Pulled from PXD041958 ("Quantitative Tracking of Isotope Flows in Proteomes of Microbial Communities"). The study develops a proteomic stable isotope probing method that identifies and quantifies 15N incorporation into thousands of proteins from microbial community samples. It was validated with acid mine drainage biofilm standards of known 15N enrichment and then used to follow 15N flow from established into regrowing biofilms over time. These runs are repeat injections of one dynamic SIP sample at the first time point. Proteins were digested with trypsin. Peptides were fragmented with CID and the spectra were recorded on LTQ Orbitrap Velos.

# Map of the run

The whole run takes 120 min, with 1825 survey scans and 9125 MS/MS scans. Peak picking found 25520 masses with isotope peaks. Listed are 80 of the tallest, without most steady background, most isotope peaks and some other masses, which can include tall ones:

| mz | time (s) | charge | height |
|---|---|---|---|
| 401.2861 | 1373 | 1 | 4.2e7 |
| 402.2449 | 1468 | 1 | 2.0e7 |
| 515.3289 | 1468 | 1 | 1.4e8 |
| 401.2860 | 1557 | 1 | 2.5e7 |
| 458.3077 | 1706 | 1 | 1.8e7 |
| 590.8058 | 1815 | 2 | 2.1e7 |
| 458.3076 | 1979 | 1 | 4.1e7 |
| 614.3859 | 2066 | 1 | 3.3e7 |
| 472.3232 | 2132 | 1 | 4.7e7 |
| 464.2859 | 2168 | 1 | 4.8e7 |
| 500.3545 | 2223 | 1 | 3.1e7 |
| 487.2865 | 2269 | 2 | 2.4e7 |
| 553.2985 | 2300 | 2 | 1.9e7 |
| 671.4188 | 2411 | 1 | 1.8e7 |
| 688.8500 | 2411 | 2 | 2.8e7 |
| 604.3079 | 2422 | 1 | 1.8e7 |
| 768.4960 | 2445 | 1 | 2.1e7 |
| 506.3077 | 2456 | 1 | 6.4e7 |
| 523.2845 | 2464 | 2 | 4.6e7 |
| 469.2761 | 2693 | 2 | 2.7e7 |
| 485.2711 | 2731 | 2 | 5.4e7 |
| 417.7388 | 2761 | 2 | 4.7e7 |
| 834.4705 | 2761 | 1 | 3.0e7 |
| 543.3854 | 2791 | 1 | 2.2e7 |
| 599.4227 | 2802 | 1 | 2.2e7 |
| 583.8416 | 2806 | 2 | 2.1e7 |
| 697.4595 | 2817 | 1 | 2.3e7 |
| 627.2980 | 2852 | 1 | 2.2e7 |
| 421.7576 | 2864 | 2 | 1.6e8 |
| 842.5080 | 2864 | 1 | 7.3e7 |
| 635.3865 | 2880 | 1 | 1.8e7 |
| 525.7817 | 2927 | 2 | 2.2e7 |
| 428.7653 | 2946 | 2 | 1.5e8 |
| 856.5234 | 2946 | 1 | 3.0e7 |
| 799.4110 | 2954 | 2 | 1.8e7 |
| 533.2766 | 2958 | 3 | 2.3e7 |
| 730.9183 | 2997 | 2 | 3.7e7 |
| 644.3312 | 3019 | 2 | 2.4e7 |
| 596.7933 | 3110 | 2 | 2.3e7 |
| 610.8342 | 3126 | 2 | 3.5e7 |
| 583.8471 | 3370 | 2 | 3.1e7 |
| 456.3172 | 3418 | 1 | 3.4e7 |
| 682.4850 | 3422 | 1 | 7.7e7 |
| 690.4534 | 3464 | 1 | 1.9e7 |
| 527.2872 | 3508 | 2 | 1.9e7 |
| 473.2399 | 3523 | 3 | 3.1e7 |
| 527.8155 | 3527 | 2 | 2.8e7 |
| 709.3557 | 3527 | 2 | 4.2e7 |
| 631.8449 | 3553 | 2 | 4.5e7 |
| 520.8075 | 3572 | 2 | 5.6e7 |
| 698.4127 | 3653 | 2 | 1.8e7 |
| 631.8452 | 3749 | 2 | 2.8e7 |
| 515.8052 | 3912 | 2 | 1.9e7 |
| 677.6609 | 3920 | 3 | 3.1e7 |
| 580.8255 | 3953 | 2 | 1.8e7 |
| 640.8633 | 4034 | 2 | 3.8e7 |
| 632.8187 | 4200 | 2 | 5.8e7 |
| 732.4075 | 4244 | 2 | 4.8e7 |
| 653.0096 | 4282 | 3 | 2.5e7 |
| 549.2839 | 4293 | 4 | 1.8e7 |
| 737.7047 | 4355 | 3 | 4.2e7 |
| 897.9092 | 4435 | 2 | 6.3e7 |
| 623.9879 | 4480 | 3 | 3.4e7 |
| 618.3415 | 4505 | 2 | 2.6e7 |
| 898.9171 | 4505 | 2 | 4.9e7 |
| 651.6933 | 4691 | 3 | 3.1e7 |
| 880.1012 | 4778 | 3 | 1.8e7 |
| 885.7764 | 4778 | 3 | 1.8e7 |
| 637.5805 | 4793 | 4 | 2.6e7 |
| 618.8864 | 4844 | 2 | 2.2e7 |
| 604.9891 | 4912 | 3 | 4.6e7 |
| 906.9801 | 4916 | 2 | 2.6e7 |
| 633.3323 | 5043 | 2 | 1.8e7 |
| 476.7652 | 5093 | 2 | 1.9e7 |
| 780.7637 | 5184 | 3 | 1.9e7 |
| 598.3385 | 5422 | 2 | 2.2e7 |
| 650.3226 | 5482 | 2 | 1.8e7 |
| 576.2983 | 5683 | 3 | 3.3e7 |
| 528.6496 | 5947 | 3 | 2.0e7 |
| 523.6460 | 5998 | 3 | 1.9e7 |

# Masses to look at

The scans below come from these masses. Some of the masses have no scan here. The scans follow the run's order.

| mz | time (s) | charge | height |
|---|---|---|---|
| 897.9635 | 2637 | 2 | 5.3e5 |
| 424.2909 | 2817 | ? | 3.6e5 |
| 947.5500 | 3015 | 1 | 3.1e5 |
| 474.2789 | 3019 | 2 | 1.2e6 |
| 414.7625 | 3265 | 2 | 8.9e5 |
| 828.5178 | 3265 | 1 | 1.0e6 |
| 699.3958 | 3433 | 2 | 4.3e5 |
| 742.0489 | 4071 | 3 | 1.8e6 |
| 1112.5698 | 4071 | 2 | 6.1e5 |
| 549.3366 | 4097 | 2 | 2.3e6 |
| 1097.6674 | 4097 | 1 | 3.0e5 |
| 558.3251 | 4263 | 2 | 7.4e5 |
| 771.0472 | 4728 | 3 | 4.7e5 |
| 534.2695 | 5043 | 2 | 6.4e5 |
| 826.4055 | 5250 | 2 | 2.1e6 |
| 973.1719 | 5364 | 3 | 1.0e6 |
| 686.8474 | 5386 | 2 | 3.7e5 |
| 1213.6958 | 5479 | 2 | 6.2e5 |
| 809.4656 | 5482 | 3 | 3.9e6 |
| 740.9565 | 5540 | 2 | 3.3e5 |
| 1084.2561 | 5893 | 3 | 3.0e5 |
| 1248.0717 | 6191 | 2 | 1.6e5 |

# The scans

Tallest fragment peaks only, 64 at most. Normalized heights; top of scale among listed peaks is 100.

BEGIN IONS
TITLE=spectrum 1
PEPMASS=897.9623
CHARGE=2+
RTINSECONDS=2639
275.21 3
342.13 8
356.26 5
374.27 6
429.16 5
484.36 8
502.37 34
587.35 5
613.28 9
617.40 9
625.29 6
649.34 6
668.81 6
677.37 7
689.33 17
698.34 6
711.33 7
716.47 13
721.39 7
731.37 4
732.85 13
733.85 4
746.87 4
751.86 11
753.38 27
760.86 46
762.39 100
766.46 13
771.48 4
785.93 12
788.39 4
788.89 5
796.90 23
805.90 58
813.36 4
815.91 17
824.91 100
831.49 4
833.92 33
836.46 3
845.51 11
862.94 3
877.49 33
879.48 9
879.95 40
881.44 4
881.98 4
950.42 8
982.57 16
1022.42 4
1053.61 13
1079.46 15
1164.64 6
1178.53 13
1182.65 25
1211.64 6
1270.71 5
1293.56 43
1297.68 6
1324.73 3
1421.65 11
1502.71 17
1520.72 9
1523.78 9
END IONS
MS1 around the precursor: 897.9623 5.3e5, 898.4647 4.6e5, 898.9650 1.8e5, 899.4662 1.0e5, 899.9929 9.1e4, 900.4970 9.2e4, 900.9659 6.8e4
Peak labels: none
Suggested sequence: unknown

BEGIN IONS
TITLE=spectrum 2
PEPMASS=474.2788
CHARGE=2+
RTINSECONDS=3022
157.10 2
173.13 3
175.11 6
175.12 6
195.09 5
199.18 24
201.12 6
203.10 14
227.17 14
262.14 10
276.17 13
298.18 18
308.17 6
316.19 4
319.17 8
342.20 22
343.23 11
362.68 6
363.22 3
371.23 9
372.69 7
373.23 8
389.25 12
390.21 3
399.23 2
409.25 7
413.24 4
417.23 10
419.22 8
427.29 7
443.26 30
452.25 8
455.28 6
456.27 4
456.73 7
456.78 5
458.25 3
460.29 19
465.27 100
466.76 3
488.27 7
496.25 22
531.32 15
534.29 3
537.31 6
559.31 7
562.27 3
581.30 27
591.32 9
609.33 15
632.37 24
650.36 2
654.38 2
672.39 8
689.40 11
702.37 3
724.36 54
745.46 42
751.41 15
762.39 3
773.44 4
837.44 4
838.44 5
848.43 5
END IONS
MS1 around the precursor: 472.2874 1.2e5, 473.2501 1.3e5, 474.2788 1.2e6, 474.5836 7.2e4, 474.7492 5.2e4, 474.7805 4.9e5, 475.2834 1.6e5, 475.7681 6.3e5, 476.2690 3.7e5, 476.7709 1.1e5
Peak labels: 203.10 (b2); 276.17 (y2); 298.18 (b3-H2O); 316.19 (b3); 373.23 (y7++); 389.25 (y3); 417.23 (b4); 443.26 (y4-NH3); 460.29 (y4); 465.27 (precursor-H2O++); 488.27 (b5); 531.32 (y5); 559.31 (b6); 632.37 (y6); 654.38 (b7-H2O); 672.39 (b7); 745.46 (y7); 773.44 (b8)
Suggested sequence: TTLTAAITR - high, 99%

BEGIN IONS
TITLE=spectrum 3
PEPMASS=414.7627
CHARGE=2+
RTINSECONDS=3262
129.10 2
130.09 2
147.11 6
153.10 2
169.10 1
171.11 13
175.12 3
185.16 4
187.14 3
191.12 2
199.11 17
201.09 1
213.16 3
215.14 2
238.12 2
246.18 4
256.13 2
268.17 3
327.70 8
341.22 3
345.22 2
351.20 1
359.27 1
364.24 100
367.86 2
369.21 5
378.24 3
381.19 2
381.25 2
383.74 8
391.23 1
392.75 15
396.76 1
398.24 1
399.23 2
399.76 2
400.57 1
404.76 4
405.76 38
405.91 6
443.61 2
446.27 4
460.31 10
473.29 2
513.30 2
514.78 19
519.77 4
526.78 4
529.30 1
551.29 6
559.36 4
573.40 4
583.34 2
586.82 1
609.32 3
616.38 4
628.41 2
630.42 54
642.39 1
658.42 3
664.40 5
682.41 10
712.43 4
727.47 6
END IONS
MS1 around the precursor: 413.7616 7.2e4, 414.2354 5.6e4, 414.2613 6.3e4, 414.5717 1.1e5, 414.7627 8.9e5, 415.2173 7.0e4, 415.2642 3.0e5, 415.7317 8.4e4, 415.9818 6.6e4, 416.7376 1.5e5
Peak labels: 129.10 (y1-H2O); 130.09 (y1-NH3); 147.11 (y1); 171.11 (a2); 185.16 (internal LV-CO); 187.14 (internal LT-CO); 199.11 (b2); 213.16 (internal LV); 215.14 (internal LT); 238.12 (b3-H2O); 246.18 (y2); 256.13 (b3); 268.17 (internal PGL); 341.22 (a4); 351.20 (b4-H2O); 359.27 (y3); 364.24 (y7++); 369.21 (b4); 405.76 (precursor-H2O++); 460.31 (y4); 573.40 (y5); 583.34 (b6); 630.42 (y6); 664.40 (b7-H2O); 682.41 (b7); 727.47 (y7)
Suggested sequence: TPGLTLVK - high, 99%

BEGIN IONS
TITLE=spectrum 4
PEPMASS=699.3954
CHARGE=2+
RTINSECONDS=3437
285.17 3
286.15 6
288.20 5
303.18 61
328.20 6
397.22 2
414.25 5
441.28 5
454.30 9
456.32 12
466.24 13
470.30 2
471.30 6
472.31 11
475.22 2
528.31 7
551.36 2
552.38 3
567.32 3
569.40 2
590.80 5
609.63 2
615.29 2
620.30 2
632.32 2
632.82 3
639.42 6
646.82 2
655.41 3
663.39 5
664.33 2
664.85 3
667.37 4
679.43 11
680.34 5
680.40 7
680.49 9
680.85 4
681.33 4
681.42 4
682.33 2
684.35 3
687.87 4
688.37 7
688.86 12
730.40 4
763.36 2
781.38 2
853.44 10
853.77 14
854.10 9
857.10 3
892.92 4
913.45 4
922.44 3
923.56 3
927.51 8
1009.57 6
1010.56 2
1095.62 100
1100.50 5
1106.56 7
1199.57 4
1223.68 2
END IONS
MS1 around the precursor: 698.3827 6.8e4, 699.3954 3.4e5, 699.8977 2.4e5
Peak labels: 285.17 (y2-H2O); 286.15 (y2-NH3); 303.18 (y2); 475.22 (y4); 730.40 (y6); 913.45 (y8-NH3); 923.56 (b9); 1095.62 (b11); 1223.68 (b12)
Suggested sequence: VLAALAEVRGN[+0.9840]QR - low, 45%

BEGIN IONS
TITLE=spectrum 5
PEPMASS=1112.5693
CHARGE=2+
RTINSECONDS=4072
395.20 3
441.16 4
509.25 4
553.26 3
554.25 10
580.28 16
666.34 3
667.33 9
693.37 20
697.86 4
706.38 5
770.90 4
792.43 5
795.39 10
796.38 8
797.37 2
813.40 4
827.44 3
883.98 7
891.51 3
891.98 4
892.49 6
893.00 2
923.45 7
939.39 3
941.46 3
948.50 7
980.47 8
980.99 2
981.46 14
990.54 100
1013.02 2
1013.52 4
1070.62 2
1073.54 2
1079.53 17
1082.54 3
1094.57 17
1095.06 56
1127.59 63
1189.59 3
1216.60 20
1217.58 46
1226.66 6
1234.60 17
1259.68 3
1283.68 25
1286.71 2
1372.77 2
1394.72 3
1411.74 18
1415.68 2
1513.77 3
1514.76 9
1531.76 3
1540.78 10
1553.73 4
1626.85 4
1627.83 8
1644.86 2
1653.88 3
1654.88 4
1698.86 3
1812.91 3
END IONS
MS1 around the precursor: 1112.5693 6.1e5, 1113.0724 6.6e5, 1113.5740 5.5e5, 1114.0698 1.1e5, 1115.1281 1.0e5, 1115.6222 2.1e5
Peak labels: 395.20 (y3); 441.16 (b4-NH3); 509.25 (y4); 553.26 (b5-H2O); 554.25 (b5-NH3); 580.28 (y5); 667.33 (b6-NH3); 693.37 (y6); 697.86 (y13-NH3++); 706.38 (y13++); 770.90 (y14++); 792.43 (y7); 795.39 (b7-H2O); 796.38 (b7-NH3); 813.40 (b7); 827.44 (y15++); 883.98 (y16++); 923.45 (b8-H2O); 941.46 (b8); 948.50 (y17++); 980.47 (b9-H2O); 981.46 (b9-NH3); 990.54 (y9); 1013.02 (y18++); 1013.52 (y18++ M+1); 1079.53 (b10-H2O); 1127.59 (y10); 1216.60 (b11-H2O); 1217.58 (b11-NH3); 1226.66 (y11); 1234.60 (b11); 1283.68 (y12); 1394.72 (y13-NH3); 1411.74 (y13); 1415.68 (b13-NH3); 1513.77 (b14-H2O); 1514.76 (b14-NH3); 1540.78 (y14); 1626.85 (b15-H2O); 1627.83 (b15-NH3); 1644.86 (b15); 1653.88 (y15); 1654.88 (y15 M+1); 1698.86 (b16-NH3); 1812.91 (b17-NH3)
Suggested sequence: QAEELLEQGVHPTVIANGYR - high, 99%

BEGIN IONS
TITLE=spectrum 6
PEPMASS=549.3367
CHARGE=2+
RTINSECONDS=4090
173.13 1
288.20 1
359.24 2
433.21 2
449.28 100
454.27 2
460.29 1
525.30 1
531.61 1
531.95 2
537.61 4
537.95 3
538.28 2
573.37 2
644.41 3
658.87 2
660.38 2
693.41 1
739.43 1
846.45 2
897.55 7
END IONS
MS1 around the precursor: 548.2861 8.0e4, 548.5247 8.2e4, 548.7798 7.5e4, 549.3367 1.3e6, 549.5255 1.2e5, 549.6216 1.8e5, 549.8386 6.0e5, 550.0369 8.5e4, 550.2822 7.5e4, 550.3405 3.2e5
Peak labels: 173.13 (a2); 288.20 (y2); 359.24 (y3); 449.28 (y9++); 454.27 (b5); 460.29 (y4); 525.30 (b6); 573.37 (y5); 644.41 (y6); 739.43 (b8); 897.55 (y9)
Suggested sequence: SIPGVAITAIR - high, 99%

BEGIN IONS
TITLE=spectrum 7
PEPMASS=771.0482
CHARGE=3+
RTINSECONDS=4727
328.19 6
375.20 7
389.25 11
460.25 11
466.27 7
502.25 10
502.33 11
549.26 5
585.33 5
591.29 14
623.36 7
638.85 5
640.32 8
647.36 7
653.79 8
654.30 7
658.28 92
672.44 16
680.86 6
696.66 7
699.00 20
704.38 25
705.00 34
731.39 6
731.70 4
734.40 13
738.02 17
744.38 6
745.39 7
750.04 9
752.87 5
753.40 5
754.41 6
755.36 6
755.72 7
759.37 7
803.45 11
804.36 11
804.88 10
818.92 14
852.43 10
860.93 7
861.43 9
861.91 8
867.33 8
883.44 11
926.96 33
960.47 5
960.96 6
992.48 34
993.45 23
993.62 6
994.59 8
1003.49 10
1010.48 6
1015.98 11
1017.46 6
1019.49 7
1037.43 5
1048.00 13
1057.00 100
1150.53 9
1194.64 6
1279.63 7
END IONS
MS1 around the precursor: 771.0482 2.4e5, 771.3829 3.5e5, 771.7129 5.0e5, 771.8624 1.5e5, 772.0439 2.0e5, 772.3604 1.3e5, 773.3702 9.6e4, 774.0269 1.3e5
Peak labels: 328.19 (b3); 460.25 (y4); 466.27 (y8++); 591.29 (y5); 623.36 (y11++); 680.86 (y12++); 704.38 (y6); 705.00 (y18+++); 738.02 (y19+++); 745.39 (y13++); 803.45 (y7); 804.36 (b7-H2O); 818.92 (y14++); 860.93 (b15++); 861.43 (b15++ M+1); 883.44 (y15++); 926.96 (y16++); 992.48 (y17++); 1048.00 (y18-H2O++); 1057.00 (y18++)
Suggested sequence: VVEMSEFEDAKDKVLMGVER - high, 99%

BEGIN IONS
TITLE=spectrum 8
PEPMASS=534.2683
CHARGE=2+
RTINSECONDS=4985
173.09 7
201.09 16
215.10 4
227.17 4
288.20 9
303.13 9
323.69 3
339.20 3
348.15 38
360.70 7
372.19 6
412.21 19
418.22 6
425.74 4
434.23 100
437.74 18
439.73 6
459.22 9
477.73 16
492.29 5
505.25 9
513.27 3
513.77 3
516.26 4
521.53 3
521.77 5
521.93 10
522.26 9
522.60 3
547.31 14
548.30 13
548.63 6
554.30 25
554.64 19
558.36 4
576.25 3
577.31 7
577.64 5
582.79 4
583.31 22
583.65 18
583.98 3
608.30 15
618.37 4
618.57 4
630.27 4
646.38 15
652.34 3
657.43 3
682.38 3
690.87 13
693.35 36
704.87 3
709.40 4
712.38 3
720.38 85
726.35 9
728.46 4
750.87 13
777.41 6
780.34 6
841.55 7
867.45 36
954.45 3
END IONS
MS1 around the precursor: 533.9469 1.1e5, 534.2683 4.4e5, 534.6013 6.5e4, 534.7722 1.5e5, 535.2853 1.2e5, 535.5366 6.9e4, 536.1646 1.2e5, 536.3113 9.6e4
Peak labels: 173.09 (a2); 201.09 (b2); 288.20 (y2); 348.15 (b3); 360.70 (y6++); 434.23 (y7++); 492.29 (y4); 576.25 (b5); 720.38 (y6); 780.34 (b7); 867.45 (y7)
Suggested sequence: AEFPMGFLR - medium, 80%

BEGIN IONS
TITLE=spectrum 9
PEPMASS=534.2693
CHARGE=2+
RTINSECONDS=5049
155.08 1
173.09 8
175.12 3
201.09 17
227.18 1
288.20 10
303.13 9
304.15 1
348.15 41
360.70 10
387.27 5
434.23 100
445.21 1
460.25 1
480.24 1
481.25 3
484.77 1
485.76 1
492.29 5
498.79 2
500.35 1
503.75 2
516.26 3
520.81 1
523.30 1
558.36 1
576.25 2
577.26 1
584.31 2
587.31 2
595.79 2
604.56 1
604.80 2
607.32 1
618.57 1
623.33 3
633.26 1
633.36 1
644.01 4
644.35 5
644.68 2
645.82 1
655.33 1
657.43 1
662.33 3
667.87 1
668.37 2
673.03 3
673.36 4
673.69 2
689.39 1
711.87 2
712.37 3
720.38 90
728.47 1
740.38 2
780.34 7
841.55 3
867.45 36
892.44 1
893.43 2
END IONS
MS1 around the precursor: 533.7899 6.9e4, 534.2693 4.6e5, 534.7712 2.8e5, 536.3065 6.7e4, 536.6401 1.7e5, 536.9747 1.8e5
Peak labels: 173.09 (a2); 175.12 (y1); 201.09 (b2); 288.20 (y2); 348.15 (b3); 360.70 (y6++); 434.23 (y7++); 445.21 (b4); 492.29 (y4); 576.25 (b5); 623.33 (y5); 720.38 (y6); 780.34 (b7); 867.45 (y7); 893.43 (b8)
Suggested sequence: AEFPMGFLR - high, 99%

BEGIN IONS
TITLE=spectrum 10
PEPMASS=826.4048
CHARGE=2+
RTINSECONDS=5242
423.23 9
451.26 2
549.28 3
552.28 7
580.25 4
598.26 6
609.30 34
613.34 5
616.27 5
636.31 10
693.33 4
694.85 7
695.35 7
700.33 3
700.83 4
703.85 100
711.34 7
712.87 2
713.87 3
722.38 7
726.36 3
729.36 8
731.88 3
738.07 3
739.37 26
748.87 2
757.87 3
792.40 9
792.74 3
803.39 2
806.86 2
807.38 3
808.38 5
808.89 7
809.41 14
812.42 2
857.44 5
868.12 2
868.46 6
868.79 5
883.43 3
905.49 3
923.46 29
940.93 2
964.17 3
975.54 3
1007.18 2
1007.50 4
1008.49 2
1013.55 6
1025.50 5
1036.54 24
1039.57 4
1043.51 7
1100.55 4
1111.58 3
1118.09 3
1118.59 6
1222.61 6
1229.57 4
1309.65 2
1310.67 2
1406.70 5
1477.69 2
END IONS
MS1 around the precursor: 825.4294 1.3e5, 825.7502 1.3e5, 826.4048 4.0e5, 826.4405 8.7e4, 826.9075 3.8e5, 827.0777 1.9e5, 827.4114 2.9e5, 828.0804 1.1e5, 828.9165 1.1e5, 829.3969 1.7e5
Peak labels: 423.23 (y3); 552.28 (y4); 598.26 (b6-H2O); 609.30 (y5); 616.27 (b6); 694.85 (y12-H2O++); 695.35 (y12-NH3++); 703.85 (y12++); 711.34 (b7-H2O); 722.38 (y6); 729.36 (b7); 739.37 (y13++); 809.41 (y7); 923.46 (y8); 1025.50 (b10-H2O); 1036.54 (y9); 1043.51 (b10); 1222.61 (y10); 1229.57 (b12); 1309.65 (y11); 1406.70 (y12); 1477.69 (b14)
Suggested sequence: SSAPSWINSIGEFTR - high, 99%

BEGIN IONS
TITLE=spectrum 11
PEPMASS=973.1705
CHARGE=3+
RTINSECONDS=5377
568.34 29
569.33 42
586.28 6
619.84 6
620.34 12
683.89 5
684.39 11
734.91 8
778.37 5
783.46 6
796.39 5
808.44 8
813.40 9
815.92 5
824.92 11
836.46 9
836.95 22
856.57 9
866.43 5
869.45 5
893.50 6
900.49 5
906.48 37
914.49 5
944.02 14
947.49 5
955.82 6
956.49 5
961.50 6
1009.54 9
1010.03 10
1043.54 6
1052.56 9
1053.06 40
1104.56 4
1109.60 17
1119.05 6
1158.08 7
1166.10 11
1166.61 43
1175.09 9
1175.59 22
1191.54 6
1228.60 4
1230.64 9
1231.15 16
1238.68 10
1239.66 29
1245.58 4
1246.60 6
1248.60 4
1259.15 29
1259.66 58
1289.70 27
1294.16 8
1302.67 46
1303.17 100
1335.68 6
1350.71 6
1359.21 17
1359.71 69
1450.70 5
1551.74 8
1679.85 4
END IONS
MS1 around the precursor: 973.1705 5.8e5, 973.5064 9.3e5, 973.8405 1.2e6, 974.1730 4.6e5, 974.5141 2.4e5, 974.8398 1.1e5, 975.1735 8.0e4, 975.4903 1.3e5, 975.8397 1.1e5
Peak labels: 569.33 (y5); 586.28 (b6); 620.34 (y11++); 684.39 (y12++); 734.91 (y13++); 783.46 (y7); 796.39 (b8-NH3); 808.44 (y14++); 813.40 (b8); 836.95 (y15++); 893.50 (y16++); 914.49 (y8); 944.02 (y17++); 1009.54 (y18++); 1043.54 (y9); 1053.06 (y19++); 1109.60 (y20++); 1166.10 (b22-H2O++); 1166.61 (y21++); 1175.09 (b22++); 1175.59 (b22++ M+1); 1228.60 (b12-NH3); 1231.15 (y22++); 1239.66 (y11); 1259.66 (y23++); 1294.16 (y24-H2O++); 1303.17 (y24++); 1350.71 (y25-H2O++); 1359.71 (y25++)
Suggested sequence: AQLSGQ[+0.9840]NLSMTLGFTKPVEMTLPPQ[+0.9840]VK - medium, 65%; else AQ[+0.9840]LSGQNLSMTLGFTKPVEMTLPPQ[+0.9840]VK - very low, 30%

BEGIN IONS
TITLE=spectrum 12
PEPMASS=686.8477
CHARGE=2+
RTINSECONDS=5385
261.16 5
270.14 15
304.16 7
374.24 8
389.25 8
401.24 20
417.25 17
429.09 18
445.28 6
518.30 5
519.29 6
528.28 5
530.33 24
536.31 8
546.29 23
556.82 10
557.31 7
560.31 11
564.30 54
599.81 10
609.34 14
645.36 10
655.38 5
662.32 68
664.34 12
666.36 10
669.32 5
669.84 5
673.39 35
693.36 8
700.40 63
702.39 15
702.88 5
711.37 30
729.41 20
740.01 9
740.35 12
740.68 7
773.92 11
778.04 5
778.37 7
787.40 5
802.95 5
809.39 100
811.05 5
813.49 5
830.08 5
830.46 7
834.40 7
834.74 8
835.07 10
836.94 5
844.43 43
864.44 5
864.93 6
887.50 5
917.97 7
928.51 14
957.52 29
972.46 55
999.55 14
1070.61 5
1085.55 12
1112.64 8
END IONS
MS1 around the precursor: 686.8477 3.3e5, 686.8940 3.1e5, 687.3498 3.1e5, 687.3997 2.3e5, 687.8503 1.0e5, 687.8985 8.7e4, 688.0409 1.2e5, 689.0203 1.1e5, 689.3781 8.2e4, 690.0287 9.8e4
Peak labels: 270.14 (b3-H2O); 401.24 (b4); 536.31 (a5); 546.29 (b5-H2O); 564.30 (b5); 599.81 (y9++); 662.32 (y5); 693.36 (b6-H2O); 711.37 (b6); 809.39 (y6); 972.46 (y7); 1085.55 (y8)
Suggested sequence: SSLLYFPFENR - high, 99%

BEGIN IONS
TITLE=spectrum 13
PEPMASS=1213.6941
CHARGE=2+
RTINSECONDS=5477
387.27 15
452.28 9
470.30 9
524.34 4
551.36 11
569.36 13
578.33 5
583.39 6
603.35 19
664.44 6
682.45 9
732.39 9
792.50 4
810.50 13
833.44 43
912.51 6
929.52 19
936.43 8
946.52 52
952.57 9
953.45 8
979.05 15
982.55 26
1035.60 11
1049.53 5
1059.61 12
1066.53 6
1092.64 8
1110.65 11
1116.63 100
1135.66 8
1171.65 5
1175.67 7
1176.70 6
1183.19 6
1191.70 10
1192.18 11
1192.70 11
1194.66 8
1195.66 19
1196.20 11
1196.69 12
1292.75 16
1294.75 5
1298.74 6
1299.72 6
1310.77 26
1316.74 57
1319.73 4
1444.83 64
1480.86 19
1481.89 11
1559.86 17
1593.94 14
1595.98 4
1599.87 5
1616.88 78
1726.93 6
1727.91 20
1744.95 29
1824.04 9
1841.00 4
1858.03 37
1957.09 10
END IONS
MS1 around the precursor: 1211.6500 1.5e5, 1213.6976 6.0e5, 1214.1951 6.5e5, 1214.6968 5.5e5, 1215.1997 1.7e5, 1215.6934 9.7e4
Peak labels: 387.27 (y3); 452.28 (b5-H2O); 470.30 (b5); 551.36 (b6-H2O); 569.36 (b6); 603.35 (y5); 664.44 (b7-H2O); 682.45 (b7); 732.39 (y6); 792.50 (b8-H2O); 810.50 (b8); 833.44 (y7); 929.52 (y17++); 946.52 (y8); 979.05 (y18++); 982.55 (b10); 1035.60 (y19++); 1059.61 (y9); 1092.64 (b11-H2O); 1110.65 (b11); 1116.63 (y10); 1135.66 (y21++); 1194.66 (b12-NH3); 1292.75 (b13-H2O); 1298.74 (y12-H2O); 1299.72 (y12-NH3); 1310.77 (b13); 1316.74 (y12); 1444.83 (y13); 1480.86 (b15); 1559.86 (y14); 1593.94 (b16); 1599.87 (y15-NH3); 1616.88 (y15); 1726.93 (y16-H2O); 1727.91 (y16-NH3); 1744.95 (y16); 1824.04 (b18); 1841.00 (y17-NH3); 1858.03 (y17); 1957.09 (y18)
Suggested sequence: VGSLLVLQGDKTVGIITETDLVR - high, 99%

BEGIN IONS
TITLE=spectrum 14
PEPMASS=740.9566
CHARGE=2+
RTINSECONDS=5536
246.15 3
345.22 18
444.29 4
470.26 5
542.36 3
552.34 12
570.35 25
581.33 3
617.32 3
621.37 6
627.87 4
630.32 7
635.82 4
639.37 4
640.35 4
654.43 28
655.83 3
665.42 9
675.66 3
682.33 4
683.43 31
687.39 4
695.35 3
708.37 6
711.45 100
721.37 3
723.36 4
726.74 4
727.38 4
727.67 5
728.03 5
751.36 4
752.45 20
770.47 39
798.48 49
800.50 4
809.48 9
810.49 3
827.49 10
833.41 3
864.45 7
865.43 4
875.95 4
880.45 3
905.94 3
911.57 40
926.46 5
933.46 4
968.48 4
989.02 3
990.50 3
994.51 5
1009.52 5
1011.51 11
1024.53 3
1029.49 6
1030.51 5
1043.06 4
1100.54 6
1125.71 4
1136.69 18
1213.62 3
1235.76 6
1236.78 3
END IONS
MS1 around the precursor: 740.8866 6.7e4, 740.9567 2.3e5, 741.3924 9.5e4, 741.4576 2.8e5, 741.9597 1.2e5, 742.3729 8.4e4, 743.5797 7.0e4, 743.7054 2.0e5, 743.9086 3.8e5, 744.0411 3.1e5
Peak labels: 246.15 (y2); 345.22 (y3); 444.29 (y4); 542.36 (a5); 552.34 (b5-H2O); 570.35 (b5); 627.87 (y12++); 654.43 (y6); 665.42 (b6-H2O); 683.43 (b6); 711.45 (y7); 752.45 (b7-H2O); 770.47 (b7); 798.48 (y8); 809.48 (b8-H2O); 827.49 (b8); 911.57 (y9); 1136.69 (b11); 1235.76 (b12)
Suggested sequence: LLETLLSGPLVVAR - high, 99%

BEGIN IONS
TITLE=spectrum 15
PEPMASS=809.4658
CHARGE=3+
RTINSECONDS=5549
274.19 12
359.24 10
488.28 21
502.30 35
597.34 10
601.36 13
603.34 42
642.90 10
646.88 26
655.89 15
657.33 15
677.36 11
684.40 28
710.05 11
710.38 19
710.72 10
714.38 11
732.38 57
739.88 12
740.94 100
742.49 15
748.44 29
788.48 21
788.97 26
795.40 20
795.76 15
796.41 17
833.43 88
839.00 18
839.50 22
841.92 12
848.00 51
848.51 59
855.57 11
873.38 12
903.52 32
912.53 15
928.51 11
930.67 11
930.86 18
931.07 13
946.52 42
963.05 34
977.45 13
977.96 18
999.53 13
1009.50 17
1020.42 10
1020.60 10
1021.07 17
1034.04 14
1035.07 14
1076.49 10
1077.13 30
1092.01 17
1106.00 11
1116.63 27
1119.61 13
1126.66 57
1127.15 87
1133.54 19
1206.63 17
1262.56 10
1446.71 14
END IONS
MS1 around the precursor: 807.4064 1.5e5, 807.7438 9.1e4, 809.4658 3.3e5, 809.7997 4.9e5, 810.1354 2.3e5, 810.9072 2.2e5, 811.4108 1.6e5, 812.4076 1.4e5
Same neutral mass as scan 13, in a different charge state. The peaks in common include that scan's y5, y6, y7, y8 and y10.
Peak labels: 274.19 (y2); 502.30 (y4); 597.34 (b12-H2O++); 603.34 (y5); 646.88 (b13-H2O++); 655.89 (b13++); 684.40 (b14++); 714.38 (y6-H2O); 732.38 (y6); 740.94 (b15++); 788.48 (b16-H2O++); 788.97 (b16-NH3++); 833.43 (y7); 839.00 (b17-H2O++); 839.50 (b17-NH3++); 848.00 (b17++); 848.51 (b17++ M+1); 903.52 (b18-H2O++); 912.53 (b18++); 928.51 (y8-H2O); 946.52 (y8); 963.05 (b19++); 1077.13 (b21++); 1116.63 (y10); 1126.66 (b22++); 1127.15 (y21-NH3++)
Suggested sequence: VGSLLVLQGDKTVGIITETDLVR - fairly high, 90%

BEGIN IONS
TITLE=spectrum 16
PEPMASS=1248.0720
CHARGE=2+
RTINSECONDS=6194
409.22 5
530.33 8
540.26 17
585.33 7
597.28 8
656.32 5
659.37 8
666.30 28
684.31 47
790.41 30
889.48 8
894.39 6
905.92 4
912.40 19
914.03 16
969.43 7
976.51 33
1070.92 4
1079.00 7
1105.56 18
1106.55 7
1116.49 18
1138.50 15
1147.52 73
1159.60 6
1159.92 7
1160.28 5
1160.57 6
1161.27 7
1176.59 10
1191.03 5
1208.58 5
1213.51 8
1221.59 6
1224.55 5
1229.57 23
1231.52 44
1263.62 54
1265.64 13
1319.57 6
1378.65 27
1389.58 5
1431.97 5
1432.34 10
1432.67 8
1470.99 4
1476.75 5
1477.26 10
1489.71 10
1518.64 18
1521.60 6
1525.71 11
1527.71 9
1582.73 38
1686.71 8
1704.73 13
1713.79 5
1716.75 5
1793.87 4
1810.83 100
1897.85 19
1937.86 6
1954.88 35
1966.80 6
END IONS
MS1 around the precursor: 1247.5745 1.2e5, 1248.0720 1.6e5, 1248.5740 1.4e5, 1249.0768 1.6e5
Peak labels: 409.22 (b4); 530.33 (y4); 540.26 (b5); 597.28 (b6); 656.32 (a7); 659.37 (y5); 666.30 (b7-H2O); 684.31 (b7); 790.41 (y6); 889.48 (y7); 894.39 (b9-H2O); 905.92 (y16++); 912.40 (b9); 969.43 (b10); 976.51 (y8); 1105.56 (y9); 1116.49 (b11); 1138.50 (y21-H2O++); 1147.52 (y21++); 1176.59 (y10); 1191.03 (y22++); 1213.51 (b12-H2O); 1231.52 (b12); 1263.62 (y11); 1378.65 (y12); 1389.58 (b14); 1518.64 (b15); 1525.71 (y13); 1582.73 (y14); 1686.71 (b17-H2O); 1704.73 (b17); 1713.79 (y15); 1810.83 (y16); 1897.85 (y17); 1937.86 (y18-NH3); 1954.88 (y18)
Suggested sequence: ISHAMGSPMGFDSAESVMQ[+0.9840]EILR via the M+1 peak - fairly high, 90%

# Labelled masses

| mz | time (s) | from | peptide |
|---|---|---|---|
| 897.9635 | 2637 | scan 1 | unassigned |
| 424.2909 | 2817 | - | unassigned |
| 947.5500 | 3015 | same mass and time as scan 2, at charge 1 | TTLTAAITR |
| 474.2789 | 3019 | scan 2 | TTLTAAITR |
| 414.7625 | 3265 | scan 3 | TPGLTLVK |
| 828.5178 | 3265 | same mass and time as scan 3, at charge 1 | TPGLTLVK |
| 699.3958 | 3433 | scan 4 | VLAALAEVRGN[+0.9840]QR (only a guess) |
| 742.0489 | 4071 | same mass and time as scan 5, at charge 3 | QAEELLEQGVHPTVIANGYR |
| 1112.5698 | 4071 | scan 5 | QAEELLEQGVHPTVIANGYR |
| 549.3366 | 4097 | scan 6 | SIPGVAITAIR |
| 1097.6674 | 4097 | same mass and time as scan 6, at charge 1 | SIPGVAITAIR |
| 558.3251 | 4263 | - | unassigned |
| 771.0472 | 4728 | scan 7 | VVEMSEFEDAKDKVLMGVER |
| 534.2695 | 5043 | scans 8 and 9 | AEFPMGFLR |
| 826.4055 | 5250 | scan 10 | SSAPSWINSIGEFTR |
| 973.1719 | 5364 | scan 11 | AQLSGQ[+0.9840]NLSMTLGFTKPVEMTLPPQ[+0.9840]VK (site uncertain) |
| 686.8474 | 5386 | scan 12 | SSLLYFPFENR |
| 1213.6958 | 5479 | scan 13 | VGSLLVLQGDKTVGIITETDLVR |
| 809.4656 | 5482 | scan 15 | VGSLLVLQGDKTVGIITETDLVR |
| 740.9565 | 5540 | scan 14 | LLETLLSGPLVVAR |
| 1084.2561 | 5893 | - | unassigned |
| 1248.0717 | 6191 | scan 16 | ISHAMGSPMGFDSAESVMQ[+0.9840]EILR via the M+1 peak |